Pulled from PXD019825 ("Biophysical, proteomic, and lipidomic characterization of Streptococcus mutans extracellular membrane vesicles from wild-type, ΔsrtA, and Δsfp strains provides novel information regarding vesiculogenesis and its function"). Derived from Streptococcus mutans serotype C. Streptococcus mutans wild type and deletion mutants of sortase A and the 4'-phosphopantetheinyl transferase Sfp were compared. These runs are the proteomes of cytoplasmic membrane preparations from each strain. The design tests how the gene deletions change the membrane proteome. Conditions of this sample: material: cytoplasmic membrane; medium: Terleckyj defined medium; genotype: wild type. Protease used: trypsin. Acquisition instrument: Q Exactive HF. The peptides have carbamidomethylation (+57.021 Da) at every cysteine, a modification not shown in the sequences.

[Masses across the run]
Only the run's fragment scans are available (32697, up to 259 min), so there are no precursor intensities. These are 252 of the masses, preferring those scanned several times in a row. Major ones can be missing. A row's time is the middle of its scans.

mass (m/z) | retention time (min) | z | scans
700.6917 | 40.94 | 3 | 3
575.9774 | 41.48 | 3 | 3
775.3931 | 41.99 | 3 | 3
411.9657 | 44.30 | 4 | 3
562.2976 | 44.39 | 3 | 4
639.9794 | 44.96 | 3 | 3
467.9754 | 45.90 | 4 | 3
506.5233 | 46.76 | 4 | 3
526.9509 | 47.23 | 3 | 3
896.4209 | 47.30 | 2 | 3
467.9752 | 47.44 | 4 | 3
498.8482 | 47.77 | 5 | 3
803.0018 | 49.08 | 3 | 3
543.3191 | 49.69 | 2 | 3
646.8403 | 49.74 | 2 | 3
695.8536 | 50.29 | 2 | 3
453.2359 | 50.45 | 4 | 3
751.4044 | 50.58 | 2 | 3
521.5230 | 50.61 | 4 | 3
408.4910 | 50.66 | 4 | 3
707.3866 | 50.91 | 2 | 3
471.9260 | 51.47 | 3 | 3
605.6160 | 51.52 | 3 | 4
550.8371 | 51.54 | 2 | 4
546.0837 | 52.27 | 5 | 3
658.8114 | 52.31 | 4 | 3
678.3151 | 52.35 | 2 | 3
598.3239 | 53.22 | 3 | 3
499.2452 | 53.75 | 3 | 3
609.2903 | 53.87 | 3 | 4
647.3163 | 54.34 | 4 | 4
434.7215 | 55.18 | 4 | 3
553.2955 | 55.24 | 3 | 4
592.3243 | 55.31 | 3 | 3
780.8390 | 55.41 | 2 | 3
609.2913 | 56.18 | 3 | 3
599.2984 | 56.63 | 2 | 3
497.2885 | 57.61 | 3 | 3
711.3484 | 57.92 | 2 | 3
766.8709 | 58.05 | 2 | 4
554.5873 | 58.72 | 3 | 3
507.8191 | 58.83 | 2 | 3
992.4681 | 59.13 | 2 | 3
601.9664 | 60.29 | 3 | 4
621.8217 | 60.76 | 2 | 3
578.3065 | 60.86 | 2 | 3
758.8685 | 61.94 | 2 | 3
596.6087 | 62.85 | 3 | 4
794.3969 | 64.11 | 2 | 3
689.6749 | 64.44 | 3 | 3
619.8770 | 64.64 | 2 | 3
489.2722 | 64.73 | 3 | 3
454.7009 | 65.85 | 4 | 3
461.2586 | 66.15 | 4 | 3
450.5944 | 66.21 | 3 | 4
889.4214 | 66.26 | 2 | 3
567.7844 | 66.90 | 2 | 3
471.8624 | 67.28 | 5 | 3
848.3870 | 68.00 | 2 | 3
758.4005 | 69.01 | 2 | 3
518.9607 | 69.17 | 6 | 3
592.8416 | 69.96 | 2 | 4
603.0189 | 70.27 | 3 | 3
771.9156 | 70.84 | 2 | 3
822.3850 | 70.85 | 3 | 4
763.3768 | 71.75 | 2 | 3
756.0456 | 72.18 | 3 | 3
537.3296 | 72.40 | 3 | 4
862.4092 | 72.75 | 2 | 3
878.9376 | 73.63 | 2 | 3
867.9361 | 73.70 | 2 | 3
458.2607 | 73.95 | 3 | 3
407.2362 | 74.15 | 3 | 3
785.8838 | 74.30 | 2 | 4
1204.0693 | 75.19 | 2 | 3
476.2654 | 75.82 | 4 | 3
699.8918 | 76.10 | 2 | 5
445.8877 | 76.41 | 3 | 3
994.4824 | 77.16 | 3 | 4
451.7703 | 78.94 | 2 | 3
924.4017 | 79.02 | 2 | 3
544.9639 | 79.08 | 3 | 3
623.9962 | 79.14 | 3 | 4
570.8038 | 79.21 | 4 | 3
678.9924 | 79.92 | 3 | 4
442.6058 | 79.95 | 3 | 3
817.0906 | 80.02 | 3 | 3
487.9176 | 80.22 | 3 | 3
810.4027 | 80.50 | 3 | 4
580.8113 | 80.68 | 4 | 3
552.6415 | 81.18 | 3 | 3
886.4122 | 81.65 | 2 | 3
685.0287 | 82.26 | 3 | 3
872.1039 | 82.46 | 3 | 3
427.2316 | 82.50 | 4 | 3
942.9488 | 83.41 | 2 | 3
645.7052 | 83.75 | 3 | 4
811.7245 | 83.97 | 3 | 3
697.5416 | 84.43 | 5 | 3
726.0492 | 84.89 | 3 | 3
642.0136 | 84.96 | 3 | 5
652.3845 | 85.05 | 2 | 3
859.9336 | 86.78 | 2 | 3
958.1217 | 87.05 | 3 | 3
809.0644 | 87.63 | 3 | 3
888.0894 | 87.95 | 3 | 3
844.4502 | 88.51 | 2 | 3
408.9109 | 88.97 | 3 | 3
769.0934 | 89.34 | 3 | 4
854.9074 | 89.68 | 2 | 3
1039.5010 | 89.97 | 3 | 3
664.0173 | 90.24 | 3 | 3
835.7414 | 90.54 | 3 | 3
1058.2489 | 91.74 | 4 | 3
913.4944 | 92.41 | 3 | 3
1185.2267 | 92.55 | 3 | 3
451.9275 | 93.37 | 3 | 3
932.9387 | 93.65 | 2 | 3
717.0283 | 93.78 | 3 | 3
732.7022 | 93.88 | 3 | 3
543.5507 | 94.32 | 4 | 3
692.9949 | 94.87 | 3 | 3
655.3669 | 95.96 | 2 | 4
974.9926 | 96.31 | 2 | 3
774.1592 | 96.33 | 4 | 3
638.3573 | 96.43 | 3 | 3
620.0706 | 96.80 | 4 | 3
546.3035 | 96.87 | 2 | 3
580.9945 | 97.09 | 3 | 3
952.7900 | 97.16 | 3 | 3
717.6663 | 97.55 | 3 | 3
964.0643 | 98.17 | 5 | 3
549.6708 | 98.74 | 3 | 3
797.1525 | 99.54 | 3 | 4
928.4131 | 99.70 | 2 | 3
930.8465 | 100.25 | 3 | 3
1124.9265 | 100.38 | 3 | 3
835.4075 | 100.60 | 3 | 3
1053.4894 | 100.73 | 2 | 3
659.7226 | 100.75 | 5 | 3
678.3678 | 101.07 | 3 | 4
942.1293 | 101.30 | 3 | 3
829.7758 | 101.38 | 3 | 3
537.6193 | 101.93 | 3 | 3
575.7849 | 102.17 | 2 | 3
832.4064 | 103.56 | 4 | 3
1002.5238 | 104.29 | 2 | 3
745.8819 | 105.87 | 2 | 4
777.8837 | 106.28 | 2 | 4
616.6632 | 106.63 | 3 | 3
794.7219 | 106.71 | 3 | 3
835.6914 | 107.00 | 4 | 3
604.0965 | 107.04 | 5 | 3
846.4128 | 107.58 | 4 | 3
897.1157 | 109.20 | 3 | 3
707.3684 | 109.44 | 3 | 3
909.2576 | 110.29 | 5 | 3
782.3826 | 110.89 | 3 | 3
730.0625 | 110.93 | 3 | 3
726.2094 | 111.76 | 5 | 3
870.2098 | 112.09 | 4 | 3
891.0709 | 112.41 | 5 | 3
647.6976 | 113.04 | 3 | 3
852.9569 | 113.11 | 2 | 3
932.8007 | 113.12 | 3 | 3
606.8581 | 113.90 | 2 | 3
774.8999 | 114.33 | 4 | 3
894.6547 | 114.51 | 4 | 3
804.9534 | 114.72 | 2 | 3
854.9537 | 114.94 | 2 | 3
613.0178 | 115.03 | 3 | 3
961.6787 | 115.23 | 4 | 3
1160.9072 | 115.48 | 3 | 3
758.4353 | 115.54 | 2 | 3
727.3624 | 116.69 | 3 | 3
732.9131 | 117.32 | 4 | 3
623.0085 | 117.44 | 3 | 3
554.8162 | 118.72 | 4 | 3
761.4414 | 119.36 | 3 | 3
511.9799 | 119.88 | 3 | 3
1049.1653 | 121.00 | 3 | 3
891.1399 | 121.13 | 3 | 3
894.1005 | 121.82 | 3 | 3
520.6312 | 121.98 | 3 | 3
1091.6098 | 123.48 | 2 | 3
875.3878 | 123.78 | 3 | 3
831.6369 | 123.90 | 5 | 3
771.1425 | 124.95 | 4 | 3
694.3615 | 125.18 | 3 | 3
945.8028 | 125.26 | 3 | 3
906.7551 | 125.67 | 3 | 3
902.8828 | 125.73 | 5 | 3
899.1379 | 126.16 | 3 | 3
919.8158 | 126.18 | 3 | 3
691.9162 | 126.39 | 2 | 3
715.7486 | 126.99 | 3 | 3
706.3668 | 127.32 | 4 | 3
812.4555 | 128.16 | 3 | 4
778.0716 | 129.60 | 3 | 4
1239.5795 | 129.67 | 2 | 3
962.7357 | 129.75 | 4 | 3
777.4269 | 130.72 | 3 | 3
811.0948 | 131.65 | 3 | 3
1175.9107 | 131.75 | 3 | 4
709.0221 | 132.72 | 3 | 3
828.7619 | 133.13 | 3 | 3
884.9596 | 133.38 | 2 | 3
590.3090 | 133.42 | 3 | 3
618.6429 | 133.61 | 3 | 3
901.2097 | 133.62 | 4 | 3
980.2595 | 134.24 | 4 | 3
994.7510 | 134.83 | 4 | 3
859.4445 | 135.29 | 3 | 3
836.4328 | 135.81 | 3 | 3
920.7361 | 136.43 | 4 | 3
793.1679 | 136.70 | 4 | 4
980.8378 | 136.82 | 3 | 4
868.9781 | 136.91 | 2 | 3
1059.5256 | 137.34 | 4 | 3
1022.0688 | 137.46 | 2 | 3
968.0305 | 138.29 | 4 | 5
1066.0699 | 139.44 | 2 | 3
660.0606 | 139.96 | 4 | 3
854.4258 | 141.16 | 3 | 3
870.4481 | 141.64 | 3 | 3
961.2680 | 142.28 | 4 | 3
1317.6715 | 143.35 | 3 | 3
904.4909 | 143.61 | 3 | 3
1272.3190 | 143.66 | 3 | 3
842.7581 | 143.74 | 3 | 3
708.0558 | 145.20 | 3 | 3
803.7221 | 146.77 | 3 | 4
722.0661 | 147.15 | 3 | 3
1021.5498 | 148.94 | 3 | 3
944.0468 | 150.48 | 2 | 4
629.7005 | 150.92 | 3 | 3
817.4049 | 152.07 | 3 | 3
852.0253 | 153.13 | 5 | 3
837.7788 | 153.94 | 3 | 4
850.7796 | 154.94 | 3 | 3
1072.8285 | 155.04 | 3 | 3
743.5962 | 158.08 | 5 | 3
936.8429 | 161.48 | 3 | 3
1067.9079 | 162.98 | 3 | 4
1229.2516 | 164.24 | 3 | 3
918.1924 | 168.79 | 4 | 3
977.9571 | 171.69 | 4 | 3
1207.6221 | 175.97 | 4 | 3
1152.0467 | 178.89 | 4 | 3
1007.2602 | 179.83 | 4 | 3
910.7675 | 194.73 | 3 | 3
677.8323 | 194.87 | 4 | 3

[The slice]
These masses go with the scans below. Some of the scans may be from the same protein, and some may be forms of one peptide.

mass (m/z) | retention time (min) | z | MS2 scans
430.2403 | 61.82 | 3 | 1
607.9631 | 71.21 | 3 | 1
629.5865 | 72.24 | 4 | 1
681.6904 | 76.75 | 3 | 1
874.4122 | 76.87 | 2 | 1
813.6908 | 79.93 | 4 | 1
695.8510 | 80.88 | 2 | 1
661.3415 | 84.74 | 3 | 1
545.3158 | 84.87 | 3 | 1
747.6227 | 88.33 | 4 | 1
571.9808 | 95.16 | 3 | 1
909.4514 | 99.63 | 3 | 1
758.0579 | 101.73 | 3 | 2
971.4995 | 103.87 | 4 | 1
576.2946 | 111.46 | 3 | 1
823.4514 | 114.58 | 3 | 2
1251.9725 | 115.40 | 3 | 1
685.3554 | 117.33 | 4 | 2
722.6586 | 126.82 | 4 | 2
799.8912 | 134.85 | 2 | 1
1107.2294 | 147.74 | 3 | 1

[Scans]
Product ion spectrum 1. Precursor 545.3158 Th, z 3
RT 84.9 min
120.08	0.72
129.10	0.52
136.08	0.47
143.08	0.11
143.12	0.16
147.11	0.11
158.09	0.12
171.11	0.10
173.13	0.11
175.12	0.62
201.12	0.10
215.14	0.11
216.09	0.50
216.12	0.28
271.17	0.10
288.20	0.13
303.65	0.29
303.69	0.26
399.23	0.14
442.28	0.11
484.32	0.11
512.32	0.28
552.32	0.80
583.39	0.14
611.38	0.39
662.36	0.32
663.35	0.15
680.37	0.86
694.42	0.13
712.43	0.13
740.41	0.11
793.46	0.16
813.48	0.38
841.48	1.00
Assignment: LREIVTELQTYLR (0.99)
Fragment assignments:
y1 175.12
y2 288.20
y4 552.32
y5 680.37
y6 793.46
b3 399.23
b4 512.32
b5 611.38
b6 712.43
b7 841.48
y1-17 158.09
y2-17 271.17
y5-18 662.36
y5-17 663.35
b6-18 694.42
a4 484.32
a5 583.39
a7 813.48
int(VT-28) 173.13
int(VT) 201.12
imm(Y) 136.08

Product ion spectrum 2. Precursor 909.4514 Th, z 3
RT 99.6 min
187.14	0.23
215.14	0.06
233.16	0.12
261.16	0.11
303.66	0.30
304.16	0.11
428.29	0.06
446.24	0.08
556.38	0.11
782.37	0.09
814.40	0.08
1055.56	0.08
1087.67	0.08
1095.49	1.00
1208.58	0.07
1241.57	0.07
Assignment: SKGNAEINLQIDAYLPTDYISDER via the M+1 peak (0.90)
Fragment assignments:
y2 304.16
y6 782.37
y9 1095.49
y10 1208.58
b10 1055.56

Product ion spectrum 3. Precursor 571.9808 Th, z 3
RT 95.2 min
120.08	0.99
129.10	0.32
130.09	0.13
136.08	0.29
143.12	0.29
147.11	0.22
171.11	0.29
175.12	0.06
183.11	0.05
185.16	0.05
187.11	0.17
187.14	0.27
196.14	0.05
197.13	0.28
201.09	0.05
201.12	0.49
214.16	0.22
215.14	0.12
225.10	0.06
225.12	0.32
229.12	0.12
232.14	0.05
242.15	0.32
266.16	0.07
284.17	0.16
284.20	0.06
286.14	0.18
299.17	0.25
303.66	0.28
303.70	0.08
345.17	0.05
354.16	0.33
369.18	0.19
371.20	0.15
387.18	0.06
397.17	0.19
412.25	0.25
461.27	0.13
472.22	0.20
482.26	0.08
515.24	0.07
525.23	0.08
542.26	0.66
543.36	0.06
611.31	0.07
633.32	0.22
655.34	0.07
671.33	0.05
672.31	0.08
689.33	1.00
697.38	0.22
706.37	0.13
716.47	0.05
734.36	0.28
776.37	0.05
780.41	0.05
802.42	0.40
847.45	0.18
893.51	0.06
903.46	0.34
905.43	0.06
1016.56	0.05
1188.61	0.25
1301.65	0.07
Assignment: LQAQDVLVLTGDLGSGK (0.90)
Fragment assignments:
y1 147.11
y5 461.27
y7 633.32
y8 734.36
y9 847.45
b2 242.15
b6 655.34
y1-18 129.10
y1-17 130.09
y2-17 187.11
b2-17 225.12
a2 214.16
Probably mixed in: LGIQIGDLTLFGNSHK, 3+, precursor 571.65. Ions: b2 171.11, y2 284.17, y3 371.20, b4 412.25, y5 542.26, y6 689.33, b7 697.38, y7 802.42, y8 903.46, y9 1016.56

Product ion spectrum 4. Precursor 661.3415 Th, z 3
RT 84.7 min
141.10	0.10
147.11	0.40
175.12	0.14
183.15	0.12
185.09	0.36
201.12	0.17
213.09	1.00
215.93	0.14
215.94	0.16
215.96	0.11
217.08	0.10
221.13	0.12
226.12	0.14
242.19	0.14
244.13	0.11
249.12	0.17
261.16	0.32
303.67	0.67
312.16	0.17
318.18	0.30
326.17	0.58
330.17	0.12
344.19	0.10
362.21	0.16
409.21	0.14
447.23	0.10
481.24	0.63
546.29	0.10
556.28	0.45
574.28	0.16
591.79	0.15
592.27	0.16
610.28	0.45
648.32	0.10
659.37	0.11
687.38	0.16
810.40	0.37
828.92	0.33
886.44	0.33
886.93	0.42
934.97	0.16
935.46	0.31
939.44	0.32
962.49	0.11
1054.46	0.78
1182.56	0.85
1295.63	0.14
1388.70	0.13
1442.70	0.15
Assignment: IPDLTFIKDESIEYGNK (0.99)
Fragment assignments:
y1 147.11
y2 261.16
y3 318.18
y4 481.24
y5 610.28
y7 810.40
y8 939.44
y9 1054.46
y10 1182.56
y10^2+ 591.79
y11 1295.63
y11^2+ 648.32
y12 1442.70
y14^2+ 828.92
y15^2+ 886.44
y16^2+ 934.97
b3 326.17
b6 687.38
y2-17 244.13
y5-18 592.27
a2 183.15
a6 659.37
int(PD-28) 185.09
int(SI) 201.12
int(PD) 213.09
int(ES) 217.08
int(TF-28) 221.13
int(IK) 242.19
int(TF) 249.12
int(DLT-18) 312.16
int(DLT) 330.17
int(LTF-18) 344.19
int(LTF) 362.21

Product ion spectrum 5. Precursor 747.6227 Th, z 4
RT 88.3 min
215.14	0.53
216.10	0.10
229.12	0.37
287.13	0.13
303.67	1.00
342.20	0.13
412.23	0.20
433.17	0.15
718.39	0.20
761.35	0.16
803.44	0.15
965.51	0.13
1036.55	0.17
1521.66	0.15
Assignment: TIADYTTASNNNDGISQALAHFGVIHQK via the M+1 peak (0.55)
Fragment assignments:
y3 412.23
y13^2+ 718.39
y15^2+ 803.44
b2 215.14
int(SQA) 287.13

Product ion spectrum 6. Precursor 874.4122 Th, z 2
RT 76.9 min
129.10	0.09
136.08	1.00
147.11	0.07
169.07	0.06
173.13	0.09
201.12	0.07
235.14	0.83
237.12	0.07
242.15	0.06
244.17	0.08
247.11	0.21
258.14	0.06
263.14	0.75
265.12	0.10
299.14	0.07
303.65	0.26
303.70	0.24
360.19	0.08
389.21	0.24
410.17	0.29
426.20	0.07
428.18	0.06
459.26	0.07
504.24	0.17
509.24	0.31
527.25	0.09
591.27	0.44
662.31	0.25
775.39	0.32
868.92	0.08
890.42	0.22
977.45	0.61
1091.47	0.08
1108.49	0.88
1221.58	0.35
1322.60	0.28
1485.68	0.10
Assignment: VYYTIMSDLASDNQK (0.99)
Fragment assignments:
y1 147.11
y3 389.21
y4 504.24
y5 591.27
y6 662.31
y7 775.39
y8 890.42
y9 977.45
y10 1108.49
y11 1221.58
y13 1485.68
b2 263.14
b3 426.20
b4 527.25
y1-18 129.10
y2-17 258.14
y10-17 1091.47
b4-18 509.24
a2 235.14
int(YT-28) 237.12
int(YT-18) 247.11
int(YT) 265.12
int(YYT-18) 410.17
int(YYT) 428.18
imm(Y) 136.08

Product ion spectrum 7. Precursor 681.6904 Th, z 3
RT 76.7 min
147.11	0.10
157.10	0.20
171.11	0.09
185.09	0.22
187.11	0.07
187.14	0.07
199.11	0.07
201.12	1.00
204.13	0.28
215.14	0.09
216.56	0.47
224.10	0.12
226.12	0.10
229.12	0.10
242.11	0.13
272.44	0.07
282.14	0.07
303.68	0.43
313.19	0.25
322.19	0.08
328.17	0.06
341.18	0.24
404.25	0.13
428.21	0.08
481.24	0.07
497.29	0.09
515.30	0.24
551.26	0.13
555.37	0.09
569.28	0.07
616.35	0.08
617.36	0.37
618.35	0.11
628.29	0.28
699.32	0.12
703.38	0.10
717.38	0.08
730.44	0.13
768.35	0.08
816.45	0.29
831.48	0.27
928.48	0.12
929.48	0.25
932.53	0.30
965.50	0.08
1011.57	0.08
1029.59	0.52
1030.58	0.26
Assignment: DLPSGVSAEASPTTINVTVGK (0.90)
Fragment assignments:
y1 147.11
y2 204.13
y4 404.25
y6 617.36
y7 730.44
y8 831.48
y9 932.53
y10 1029.59
y10^2+ 515.30
b2 229.12
y2-17 187.11
y10-18 1011.57
a2 201.12
int(GV) 157.10
int(PT-28) 171.11
int(PS) 185.09
int(TI-28) 187.14
int(PT) 199.11
int(TI) 215.14
int(PSG-18) 224.10
int(PSG) 242.11
int(PSGV) 341.18
int(PSGVS) 428.21

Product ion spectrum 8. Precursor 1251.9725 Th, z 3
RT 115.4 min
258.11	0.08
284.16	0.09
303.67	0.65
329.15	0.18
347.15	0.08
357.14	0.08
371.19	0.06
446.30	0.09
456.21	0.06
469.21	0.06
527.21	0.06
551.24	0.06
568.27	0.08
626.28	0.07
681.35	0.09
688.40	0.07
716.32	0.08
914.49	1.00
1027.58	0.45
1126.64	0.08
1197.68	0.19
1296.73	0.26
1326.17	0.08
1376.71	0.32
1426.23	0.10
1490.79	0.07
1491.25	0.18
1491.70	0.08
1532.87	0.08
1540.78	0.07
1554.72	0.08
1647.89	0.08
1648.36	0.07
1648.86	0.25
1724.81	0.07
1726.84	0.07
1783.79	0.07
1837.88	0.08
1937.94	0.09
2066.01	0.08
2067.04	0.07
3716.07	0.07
Assignment: ISTSASEVEVTSDESTIEQIDHVVAVLPENQVLSK (0.90)
Fragment assignments:
y4 446.30
y6 688.40
y8 914.49
y9 1027.58
y10 1126.64
y11 1197.68
y12 1296.73
y14 1532.87
y15 1647.89
y32^2+ 1726.84
b3-18 284.16
b4-18 371.19
int(EQ) 258.11
int(STSA) 347.15
int(PENQV) 568.27
int(PENQVL) 681.35

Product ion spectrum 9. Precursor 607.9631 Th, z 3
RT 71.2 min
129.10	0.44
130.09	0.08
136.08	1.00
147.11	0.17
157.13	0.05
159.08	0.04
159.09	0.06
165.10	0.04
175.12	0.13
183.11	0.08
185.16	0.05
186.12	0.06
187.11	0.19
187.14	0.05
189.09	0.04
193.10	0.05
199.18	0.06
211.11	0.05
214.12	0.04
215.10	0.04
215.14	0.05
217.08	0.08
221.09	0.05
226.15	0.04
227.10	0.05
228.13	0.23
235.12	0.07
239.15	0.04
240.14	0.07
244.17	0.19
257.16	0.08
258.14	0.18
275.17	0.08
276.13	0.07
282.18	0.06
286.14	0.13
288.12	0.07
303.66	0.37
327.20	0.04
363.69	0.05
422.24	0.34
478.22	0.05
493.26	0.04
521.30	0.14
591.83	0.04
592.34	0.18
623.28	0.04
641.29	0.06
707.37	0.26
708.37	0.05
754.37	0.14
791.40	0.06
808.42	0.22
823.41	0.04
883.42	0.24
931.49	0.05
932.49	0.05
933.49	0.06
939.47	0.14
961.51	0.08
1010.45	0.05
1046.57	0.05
Assignment: YGYKELEMTDAVFQK (0.99)
Fragment assignments:
y1 147.11
y2 275.17
y3 422.24
y4 521.30
y5 592.34
y6 707.37
y7 808.42
y8 939.47
b2 221.09
b5 641.29
b6 754.37
b7 883.42
y1-18 129.10
y1-17 130.09
y2-18 257.16
y2-17 258.14
y7-17 791.40
b5-18 623.28
a2 193.10
int(TD-28) 189.09
int(TD) 217.08
int(FQ) 276.13
int(DAV) 286.14
int(TDA) 288.12
int(GYKE) 478.22
imm(Y) 136.08

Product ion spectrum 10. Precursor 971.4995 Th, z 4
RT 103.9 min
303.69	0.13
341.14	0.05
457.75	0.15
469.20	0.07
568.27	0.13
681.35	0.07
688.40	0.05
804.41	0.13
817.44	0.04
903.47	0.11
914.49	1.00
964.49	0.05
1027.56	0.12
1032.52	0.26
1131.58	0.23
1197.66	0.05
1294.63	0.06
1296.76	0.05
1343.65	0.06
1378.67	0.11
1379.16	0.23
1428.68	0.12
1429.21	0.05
Assignment: KISTSASEVEVTSDESTIEQIDHVVAVLPENQVLSK via the M+1 peak (0.45); else KISTSASEVEVTSDESTIEQ(deam)IDHVVAVLPENQVLSK (0.35)
Fragment assignments for the first candidate:
y6 688.40
y7 817.44
y8 914.49
y8^2+ 457.75
y9 1027.56
y12 1296.76
b8 804.41
b9 903.47
b10 1032.52
b11 1131.58
b26^2+ 1378.67
int(PEN) 341.14
int(PENQ) 469.20
int(PENQV) 568.27
int(PENQVL) 681.35

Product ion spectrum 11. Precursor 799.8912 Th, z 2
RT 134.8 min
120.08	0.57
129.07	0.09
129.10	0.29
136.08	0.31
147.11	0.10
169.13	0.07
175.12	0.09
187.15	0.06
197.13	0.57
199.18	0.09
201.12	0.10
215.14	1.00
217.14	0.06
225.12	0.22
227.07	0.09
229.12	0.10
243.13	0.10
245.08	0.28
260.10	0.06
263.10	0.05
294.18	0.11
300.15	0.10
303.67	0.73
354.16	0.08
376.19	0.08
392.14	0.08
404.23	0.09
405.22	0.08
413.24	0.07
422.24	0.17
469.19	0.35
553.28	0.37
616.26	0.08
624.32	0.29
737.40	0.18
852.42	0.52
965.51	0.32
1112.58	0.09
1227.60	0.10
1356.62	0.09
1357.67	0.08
Assignment: EIEDFIDLAMQFK (0.99)
Fragment assignments:
y1 147.11
y2 294.18
y3 422.24
y4 553.28
y5 624.32
y6 737.40
y7 852.42
y8 965.51
y9 1112.58
y10 1227.60
b2 243.13
y1-18 129.10
y3-18 404.23
y3-17 405.22
b2-18 225.12
b3-18 354.16
b4-18 469.19
b5-18 616.26
a2 215.14
int(ID-28) 201.12
int(ED-18) 227.07
int(ID) 229.12
int(ED) 245.08
int(DF) 263.10
int(DLA) 300.15
int(DFI) 376.19
int(EDF) 392.14
int(IDLA) 413.24
imm(F) 120.08

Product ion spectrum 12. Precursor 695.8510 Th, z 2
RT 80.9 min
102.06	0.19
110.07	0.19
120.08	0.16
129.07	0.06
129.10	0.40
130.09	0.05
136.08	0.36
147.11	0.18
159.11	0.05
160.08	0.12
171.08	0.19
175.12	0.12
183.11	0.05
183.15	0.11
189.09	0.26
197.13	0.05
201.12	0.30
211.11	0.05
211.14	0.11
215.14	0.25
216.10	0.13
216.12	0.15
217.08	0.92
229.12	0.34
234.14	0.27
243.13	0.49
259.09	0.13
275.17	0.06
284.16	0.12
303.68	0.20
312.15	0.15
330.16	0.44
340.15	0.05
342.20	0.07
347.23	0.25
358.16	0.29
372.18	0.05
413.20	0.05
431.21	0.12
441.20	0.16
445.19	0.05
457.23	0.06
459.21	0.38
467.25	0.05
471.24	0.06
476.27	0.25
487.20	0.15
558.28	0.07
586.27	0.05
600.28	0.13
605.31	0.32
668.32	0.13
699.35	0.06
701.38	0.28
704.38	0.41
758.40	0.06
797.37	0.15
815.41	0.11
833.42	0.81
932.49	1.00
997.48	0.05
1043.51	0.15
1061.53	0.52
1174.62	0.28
Assignment: TDLEVEVEELSK (0.99)
Fragment assignments:
y1 147.11
y2 234.14
y3 347.23
y4 476.27
y5 605.31
y6 704.38
y7 833.42
y8 932.49
y9 1061.53
y10 1174.62
b2 217.08
b3 330.16
b4 459.21
b5 558.28
y1-18 129.10
y1-17 130.09
y7-18 815.41
y9-18 1043.51
b3-18 312.15
b4-18 441.20
a2 189.09
a4 431.21
int(LS-18) 183.11
int(LS) 201.12
int(LE-28) 215.14
int(DL) 229.12
int(LE) 243.13
int(EE) 259.09
int(DLE-18) 340.15
int(DLE) 358.16
int(EEL) 372.18
int(LEVE) 471.24
int(EVEE) 487.20
imm(E) 102.06

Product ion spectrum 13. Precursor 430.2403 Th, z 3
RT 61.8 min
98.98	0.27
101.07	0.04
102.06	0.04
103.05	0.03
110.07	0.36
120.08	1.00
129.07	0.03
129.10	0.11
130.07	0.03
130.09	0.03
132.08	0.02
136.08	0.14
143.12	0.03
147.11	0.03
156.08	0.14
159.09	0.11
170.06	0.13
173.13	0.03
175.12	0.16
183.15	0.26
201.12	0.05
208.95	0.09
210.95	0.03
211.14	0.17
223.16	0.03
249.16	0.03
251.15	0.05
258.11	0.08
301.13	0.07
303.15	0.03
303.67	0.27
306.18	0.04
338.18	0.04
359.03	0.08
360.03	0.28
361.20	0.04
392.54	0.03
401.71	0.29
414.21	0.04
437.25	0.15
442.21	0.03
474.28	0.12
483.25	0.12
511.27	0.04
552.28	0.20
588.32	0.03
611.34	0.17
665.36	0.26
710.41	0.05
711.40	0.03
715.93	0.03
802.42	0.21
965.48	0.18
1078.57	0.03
Assignment: LPLYHLDVYR (0.99)
Fragment assignments:
y1 175.12
y2 338.18
y3 437.25
y4 552.28
y5 665.36
y6 802.42
y6^2+ 401.71
y7 965.48
y7^2+ 483.25
y8 1078.57
y9^2+ 588.32
y9^3+ 392.54
b2 211.14
b5-18^2+ 303.67
a2 183.15
int(HL-28) 223.16
int(HL) 251.15
int(YH) 301.13
int(LYH) 414.21
int(PLYH) 511.27
imm(H) 110.07
imm(Y) 136.08

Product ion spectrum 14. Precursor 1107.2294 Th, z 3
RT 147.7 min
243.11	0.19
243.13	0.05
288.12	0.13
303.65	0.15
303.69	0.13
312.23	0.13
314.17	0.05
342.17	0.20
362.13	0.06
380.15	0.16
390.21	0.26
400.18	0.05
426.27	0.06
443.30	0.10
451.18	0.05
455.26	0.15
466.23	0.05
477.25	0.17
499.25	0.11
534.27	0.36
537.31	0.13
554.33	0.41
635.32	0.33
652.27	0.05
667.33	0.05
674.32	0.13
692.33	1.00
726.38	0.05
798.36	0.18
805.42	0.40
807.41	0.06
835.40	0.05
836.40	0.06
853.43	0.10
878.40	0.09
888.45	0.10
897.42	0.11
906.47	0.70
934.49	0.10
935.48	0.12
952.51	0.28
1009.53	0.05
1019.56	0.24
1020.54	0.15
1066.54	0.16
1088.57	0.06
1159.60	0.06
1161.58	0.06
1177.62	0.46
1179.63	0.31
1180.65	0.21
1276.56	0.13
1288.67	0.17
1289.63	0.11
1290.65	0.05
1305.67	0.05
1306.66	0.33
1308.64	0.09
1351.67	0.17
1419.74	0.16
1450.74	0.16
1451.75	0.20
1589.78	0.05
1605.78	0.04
Assignment: no reliable match
Seems to contain ions of: VLVNQPDSVGGIGDVYTDALQASLTLGTGSWGK, 3+, precursor 1106.90. Ions: b3 312.23, y3 390.21, b4 426.27, y4 477.25, y5 534.27, b5 554.33, y6 635.32, y7 692.33, y8 805.42, y9 906.47, b9 952.51, b10 1009.53, y12 1177.62

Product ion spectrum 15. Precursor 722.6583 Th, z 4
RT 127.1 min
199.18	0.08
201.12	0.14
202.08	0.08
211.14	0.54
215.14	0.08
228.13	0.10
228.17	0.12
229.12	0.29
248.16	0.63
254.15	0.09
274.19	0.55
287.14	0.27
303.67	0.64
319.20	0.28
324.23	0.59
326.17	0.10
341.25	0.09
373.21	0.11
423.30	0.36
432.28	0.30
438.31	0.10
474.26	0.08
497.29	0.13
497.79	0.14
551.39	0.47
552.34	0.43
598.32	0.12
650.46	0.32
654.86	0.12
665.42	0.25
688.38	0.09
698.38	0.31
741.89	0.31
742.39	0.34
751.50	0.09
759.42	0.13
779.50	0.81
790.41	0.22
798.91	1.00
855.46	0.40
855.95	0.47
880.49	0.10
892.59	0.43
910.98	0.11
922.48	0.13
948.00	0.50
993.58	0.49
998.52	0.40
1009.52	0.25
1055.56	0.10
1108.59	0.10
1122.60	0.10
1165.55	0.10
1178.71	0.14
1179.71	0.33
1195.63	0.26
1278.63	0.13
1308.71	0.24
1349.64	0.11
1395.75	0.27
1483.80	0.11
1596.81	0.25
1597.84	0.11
Assignment: KVPIIVELTGQINSSLSDIRYELATK (0.99)
Fragment assignments:
y2 248.16
y3 319.20
y4 432.28
y7 880.49
y8 993.58
y8^2+ 497.29
y9 1108.59
y10 1195.63
y10^2+ 598.32
y11 1308.71
y11^2+ 654.86
y12 1395.75
y12^2+ 698.38
y13^2+ 741.89
y14 1596.81
y14^2+ 798.91
y15^2+ 855.46
y17^2+ 948.00
y18^2+ 998.52
b2 228.17
b4 438.31
b5 551.39
b6 650.46
b7 779.50
b8 892.59
b11 1178.71
y14-17^2+ 790.41
y16-17^2+ 910.98
b2-17 211.14
a7 751.50
int(SL) 201.12
int(NS) 202.08
int(LT) 215.14
int(IN) 228.13
int(VE) 229.12
int(TGQ) 287.14
int(PII) 324.23
int(VPII) 423.30
int(PIIVE) 552.34
int(PIIVEL) 665.42
y8^2+ iso1 497.79
y13^2+ iso1 742.39

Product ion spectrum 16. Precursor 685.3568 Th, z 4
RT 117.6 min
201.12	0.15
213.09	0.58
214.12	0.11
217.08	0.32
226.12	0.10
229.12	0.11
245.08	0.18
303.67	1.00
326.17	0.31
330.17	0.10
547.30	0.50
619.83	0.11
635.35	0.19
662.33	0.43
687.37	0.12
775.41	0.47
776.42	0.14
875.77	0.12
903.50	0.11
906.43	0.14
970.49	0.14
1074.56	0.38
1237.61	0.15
Against scan 4, the neutral mass is about 756.40 Da heavier. The peaks in common include that scan's b3 and b6. Shifted by that mass: that scan's y1 to 903.50 (y7 here), y3 to 1074.56 (y9 here).
Assignment: IPDLTFIKDESIEYGNKIDQMLR (0.90)
Fragment assignments:
y4 547.30
y5 662.33
y6 775.41
y7 903.50
y9 1074.56
y22^3+ 875.77
b3 326.17
b6 687.37
int(SI) 201.12
int(PD) 213.09
int(ES) 217.08
int(DL) 229.12
int(DE) 245.08
int(DLT) 330.17

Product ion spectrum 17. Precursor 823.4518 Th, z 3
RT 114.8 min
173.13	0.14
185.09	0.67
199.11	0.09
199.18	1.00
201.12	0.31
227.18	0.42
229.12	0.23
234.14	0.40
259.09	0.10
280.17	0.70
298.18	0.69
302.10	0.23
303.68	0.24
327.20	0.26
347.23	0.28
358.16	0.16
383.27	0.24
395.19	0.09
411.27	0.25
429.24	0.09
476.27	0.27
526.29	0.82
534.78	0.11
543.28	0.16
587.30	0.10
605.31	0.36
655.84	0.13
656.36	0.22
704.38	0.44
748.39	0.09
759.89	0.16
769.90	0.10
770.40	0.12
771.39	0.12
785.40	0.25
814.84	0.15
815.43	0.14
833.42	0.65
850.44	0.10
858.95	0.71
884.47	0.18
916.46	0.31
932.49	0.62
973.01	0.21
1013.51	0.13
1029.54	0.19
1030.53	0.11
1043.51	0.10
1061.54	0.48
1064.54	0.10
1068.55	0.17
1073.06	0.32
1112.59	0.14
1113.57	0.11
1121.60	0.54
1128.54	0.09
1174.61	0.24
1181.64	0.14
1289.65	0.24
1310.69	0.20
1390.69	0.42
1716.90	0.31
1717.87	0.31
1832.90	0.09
Against scan 12, the neutral mass is about 1077.65 Da heavier. The peaks in common include that scan's y3, y4, y5, y6, y7, y8, y9 and y10.
Assignment: ILPSIIDPTKTDLEVEVEELSK (0.99)
Fragment assignments:
y2 234.14
y3 347.23
y4 476.27
y5 605.31
y6 704.38
y7 833.42
y8 932.49
y9 1061.54
y10 1174.61
y11 1289.65
y12 1390.69
y13^2+ 759.89
y15 1716.90
y15^2+ 858.95
y16^2+ 916.46
y17^2+ 973.01
y18^2+ 1029.54
y19^2+ 1073.06
y20^2+ 1121.60
b2 227.18
y5-18 587.30
y15-17^2+ 850.44
y19-17^2+ 1064.54
y20-18^2+ 1112.59
a2 199.18
int(SI-28) 173.13
int(PS) 185.09
int(PT) 199.11
int(SI) 201.12
int(ID) 229.12
int(EE) 259.09
int(LPS-18) 280.17
int(LPS) 298.18
int(PTK) 327.20
int(DLE) 358.16
int(SIID) 429.24
int(PSIID) 526.29
int(PTKTD) 543.28
int(PTKTDL) 656.36

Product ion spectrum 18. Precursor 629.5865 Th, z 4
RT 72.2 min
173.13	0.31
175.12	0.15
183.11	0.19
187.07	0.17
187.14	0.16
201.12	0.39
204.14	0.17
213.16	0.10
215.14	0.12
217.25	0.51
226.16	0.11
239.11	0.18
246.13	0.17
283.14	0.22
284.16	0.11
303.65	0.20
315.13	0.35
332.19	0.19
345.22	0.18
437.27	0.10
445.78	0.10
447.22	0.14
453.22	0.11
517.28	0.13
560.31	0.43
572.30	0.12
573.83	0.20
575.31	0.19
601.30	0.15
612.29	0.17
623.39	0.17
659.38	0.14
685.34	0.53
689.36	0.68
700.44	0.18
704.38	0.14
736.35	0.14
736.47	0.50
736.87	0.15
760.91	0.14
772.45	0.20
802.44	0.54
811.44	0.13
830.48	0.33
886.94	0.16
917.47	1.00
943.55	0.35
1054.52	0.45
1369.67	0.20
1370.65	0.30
Assignment: KPNALVLHCLPAFHDLNTEIGR (0.99)
Fragment assignments:
y1 175.12
y3 345.22
y5 575.31
y6 689.36
y7 802.44
y8 917.47
y9 1054.52
y10^2+ 601.30
y12 1369.67
y12^2+ 685.34
b2 226.16
b6 623.39
b7 736.47
b8^2+ 437.27
b9^2+ 517.28
b10^2+ 573.83
int(LV) 213.16
int(PNA) 283.14
int(PAFH) 453.22

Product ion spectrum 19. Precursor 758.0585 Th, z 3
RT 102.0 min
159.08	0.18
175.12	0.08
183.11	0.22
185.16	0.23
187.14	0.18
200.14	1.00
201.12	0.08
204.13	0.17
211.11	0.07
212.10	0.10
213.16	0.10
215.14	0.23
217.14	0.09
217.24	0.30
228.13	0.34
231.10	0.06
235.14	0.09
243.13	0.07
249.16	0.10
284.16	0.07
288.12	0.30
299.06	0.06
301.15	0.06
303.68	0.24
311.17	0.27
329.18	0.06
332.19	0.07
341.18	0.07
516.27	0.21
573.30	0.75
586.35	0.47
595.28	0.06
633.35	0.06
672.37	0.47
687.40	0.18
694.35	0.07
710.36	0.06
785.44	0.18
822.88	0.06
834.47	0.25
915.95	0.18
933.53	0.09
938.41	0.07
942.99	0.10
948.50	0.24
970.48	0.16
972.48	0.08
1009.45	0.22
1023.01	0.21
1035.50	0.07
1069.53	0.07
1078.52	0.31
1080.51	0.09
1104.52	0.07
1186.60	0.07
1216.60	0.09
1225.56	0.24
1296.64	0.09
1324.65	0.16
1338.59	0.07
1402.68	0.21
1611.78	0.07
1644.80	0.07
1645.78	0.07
Assignment: unknown

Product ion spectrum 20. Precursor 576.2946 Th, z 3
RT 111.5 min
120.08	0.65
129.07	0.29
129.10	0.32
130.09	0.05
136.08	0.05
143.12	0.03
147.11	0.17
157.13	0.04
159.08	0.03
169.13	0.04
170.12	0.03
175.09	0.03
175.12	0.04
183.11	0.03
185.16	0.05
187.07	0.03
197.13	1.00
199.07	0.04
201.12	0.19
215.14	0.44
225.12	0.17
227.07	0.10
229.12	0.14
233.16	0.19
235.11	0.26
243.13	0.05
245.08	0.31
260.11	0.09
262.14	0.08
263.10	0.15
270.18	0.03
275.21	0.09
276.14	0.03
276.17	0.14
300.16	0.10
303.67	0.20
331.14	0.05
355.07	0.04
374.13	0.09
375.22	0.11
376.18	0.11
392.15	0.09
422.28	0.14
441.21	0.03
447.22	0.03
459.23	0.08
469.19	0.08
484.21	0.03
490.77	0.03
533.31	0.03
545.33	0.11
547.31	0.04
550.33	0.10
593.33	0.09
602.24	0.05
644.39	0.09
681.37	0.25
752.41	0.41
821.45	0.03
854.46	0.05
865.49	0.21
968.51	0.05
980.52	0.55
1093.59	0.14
Against scan 11, the neutral mass is about 128.09 Da heavier. Shared peaks include that scan's b2 and y1. Moved by the same mass: scan 11's y2 to 422.28 (y3 here), y3 to 550.33 (y4 here), y4 to 681.37 (y5 here), y5 to 752.41 (y6 here), y6 to 865.49 (y7 here).
Assignment: EIEDFIDLAMQFKK (0.99)
Fragment assignments:
y1 147.11
y2 275.21
y3 422.28
y4 550.33
y5 681.37
y6 752.41
y7 865.49
y8 980.52
y8^2+ 490.77
y9 1093.59
y9^2+ 547.31
b2 243.13
y1-18 129.10
y1-17 130.09
y4-17 533.31
b2-18 225.12
b4-18 469.19
a2 215.14
int(ID-28) 201.12
int(ED-18) 227.07
int(ID) 229.12
int(DF-28) 235.11
int(ED) 245.08
int(MQ) 260.11
int(DF) 263.10
int(FK) 276.17
int(DLA) 300.16
int(AMQ) 331.14
int(EDF-18) 374.13
int(DFI) 376.18
int(EDF) 392.15
imm(F) 120.08

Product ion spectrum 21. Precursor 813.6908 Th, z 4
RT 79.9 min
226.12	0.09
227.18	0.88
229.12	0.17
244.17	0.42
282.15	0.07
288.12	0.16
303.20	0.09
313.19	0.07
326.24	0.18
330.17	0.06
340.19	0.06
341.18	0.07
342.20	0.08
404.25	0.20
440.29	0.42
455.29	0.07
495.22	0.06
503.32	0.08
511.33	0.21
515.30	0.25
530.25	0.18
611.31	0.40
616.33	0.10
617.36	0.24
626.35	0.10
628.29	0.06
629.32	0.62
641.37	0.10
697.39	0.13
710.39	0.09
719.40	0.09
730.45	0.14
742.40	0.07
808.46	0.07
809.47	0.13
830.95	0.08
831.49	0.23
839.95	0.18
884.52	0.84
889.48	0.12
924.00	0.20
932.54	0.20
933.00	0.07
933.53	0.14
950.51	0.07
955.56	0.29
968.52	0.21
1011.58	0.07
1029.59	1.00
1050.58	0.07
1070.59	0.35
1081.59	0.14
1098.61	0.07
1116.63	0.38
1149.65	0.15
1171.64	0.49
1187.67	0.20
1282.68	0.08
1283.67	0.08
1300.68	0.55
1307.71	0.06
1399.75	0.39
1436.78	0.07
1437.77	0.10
Against scan 7, the neutral mass is about 1208.68 Da heavier. Shared peaks include that scan's y4, y6, y7, y8, y9, y10 and y10^2+.
Assignment: EGTNKVPLEIKDLPSGVSAEASPTTINVTVGK (0.99)
Fragment assignments:
y3 303.20
y4 404.25
y5 503.32
y6 617.36
y7 730.45
y8 831.49
y9 932.54
y10 1029.59
y10^2+ 515.30
y11 1116.63
y12 1187.67
b3 288.12
b5 530.25
b6 629.32
b9 968.52
b10 1081.59
b13^2+ 719.40
b16^2+ 839.95
b17^2+ 889.48
b18^2+ 933.00
y10-18 1011.58
y11-18 1098.61
b6-18 611.31
b13-18^2+ 710.39
b16-18^2+ 830.95
b18-18^2+ 924.00
int(DL) 229.12
int(PLE) 340.19
int(PSGV) 341.18
int(PTTINV) 626.35

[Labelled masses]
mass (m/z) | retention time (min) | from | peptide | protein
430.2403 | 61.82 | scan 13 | LPLYHLDVYR | tsaE
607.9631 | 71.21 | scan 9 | YGYKELEMTDAVFQK | argF
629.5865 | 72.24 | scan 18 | KPNALVLHCLPAFHDLNTEIGR | argF
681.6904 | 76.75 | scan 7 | DLPSGVSAEASPTTINVTVGK | YbbR-like domain-containing protein (Q8DTC5)
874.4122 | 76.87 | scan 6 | VYYTIMSDLASDNQK | rbfA
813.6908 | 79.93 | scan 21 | EGTNKVPLEIKDLPSGVSAEASPTTINVTVGK | YbbR-like domain-containing protein (Q8DTC5)
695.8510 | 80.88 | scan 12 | TDLEVEVEELSK | YbbR-like domain-containing protein (Q8DTC5)
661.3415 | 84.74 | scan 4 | IPDLTFIKDESIEYGNK | rbfA
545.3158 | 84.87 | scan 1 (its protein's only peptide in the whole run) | LREIVTELQTYLR | GntR family transcriptional regulator (A0AAX1K4P3) (rests on one peptide)
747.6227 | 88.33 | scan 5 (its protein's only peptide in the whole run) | TIADYTTASNNNDGISQALAHFGVIHQK via the M+1 peak (uncertain) | Cof-type HAD-IIB family hydrolase (A0AAX1K2T0), if the peptide is right (rests on one peptide)
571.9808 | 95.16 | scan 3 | LQAQDVLVLTGDLGSGK | tsaE
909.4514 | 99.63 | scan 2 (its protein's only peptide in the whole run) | SKGNAEINLQIDAYLPTDYISDER via the M+1 peak | mfd (rests on one peptide)
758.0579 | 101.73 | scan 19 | no label | -
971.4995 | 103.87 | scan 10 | KISTSASEVEVTSDESTIEQIDHVVAVLPENQVLSK via the M+1 peak (only a guess) | YbbR-like domain-containing protein (Q8DTC5), if the peptide is right
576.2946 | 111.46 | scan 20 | EIEDFIDLAMQFKK | argF
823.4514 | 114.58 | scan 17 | ILPSIIDPTKTDLEVEVEELSK | YbbR-like domain-containing protein (Q8DTC5)
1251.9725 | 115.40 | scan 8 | ISTSASEVEVTSDESTIEQIDHVVAVLPENQVLSK | YbbR-like domain-containing protein (Q8DTC5)
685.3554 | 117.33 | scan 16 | IPDLTFIKDESIEYGNKIDQMLR | rbfA
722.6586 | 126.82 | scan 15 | KVPIIVELTGQINSSLSDIRYELATK | YbbR-like domain-containing protein (Q8DTC5)
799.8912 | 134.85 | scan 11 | EIEDFIDLAMQFK | argF
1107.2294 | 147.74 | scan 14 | no label | -

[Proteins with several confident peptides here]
- Scans 3 and 13: 2 peptides of tRNA threonylcarbamoyladenosine biosynthesis protein TsaE (tsaE, A0AAX1K147). These scans cover residues 21-37 and 69-78 of its 147 residues.
- Scans 4, 6 and 16: 3 peptides of Ribosome-binding factor A (rbfA, Q8DVP8). These scans cover residues 49-63 and 88-110 of its 116 residues.
- Scans 7, 8, 12, 15, 17 and 21: 6 peptides of YbbR-like domain-containing protein (SMU_1427c, Q8DTC5). These scans cover residues 106-137, 163-197 and 214-261 of its 318 residues. Scan 10 may belong here too.
- Scans 9, 11, 18 and 20: 4 peptides of Ornithine carbamoyltransferase (argF, Q8DVC9). These scans cover residues 17-30, 258-279 and 285-299 of its 326 residues.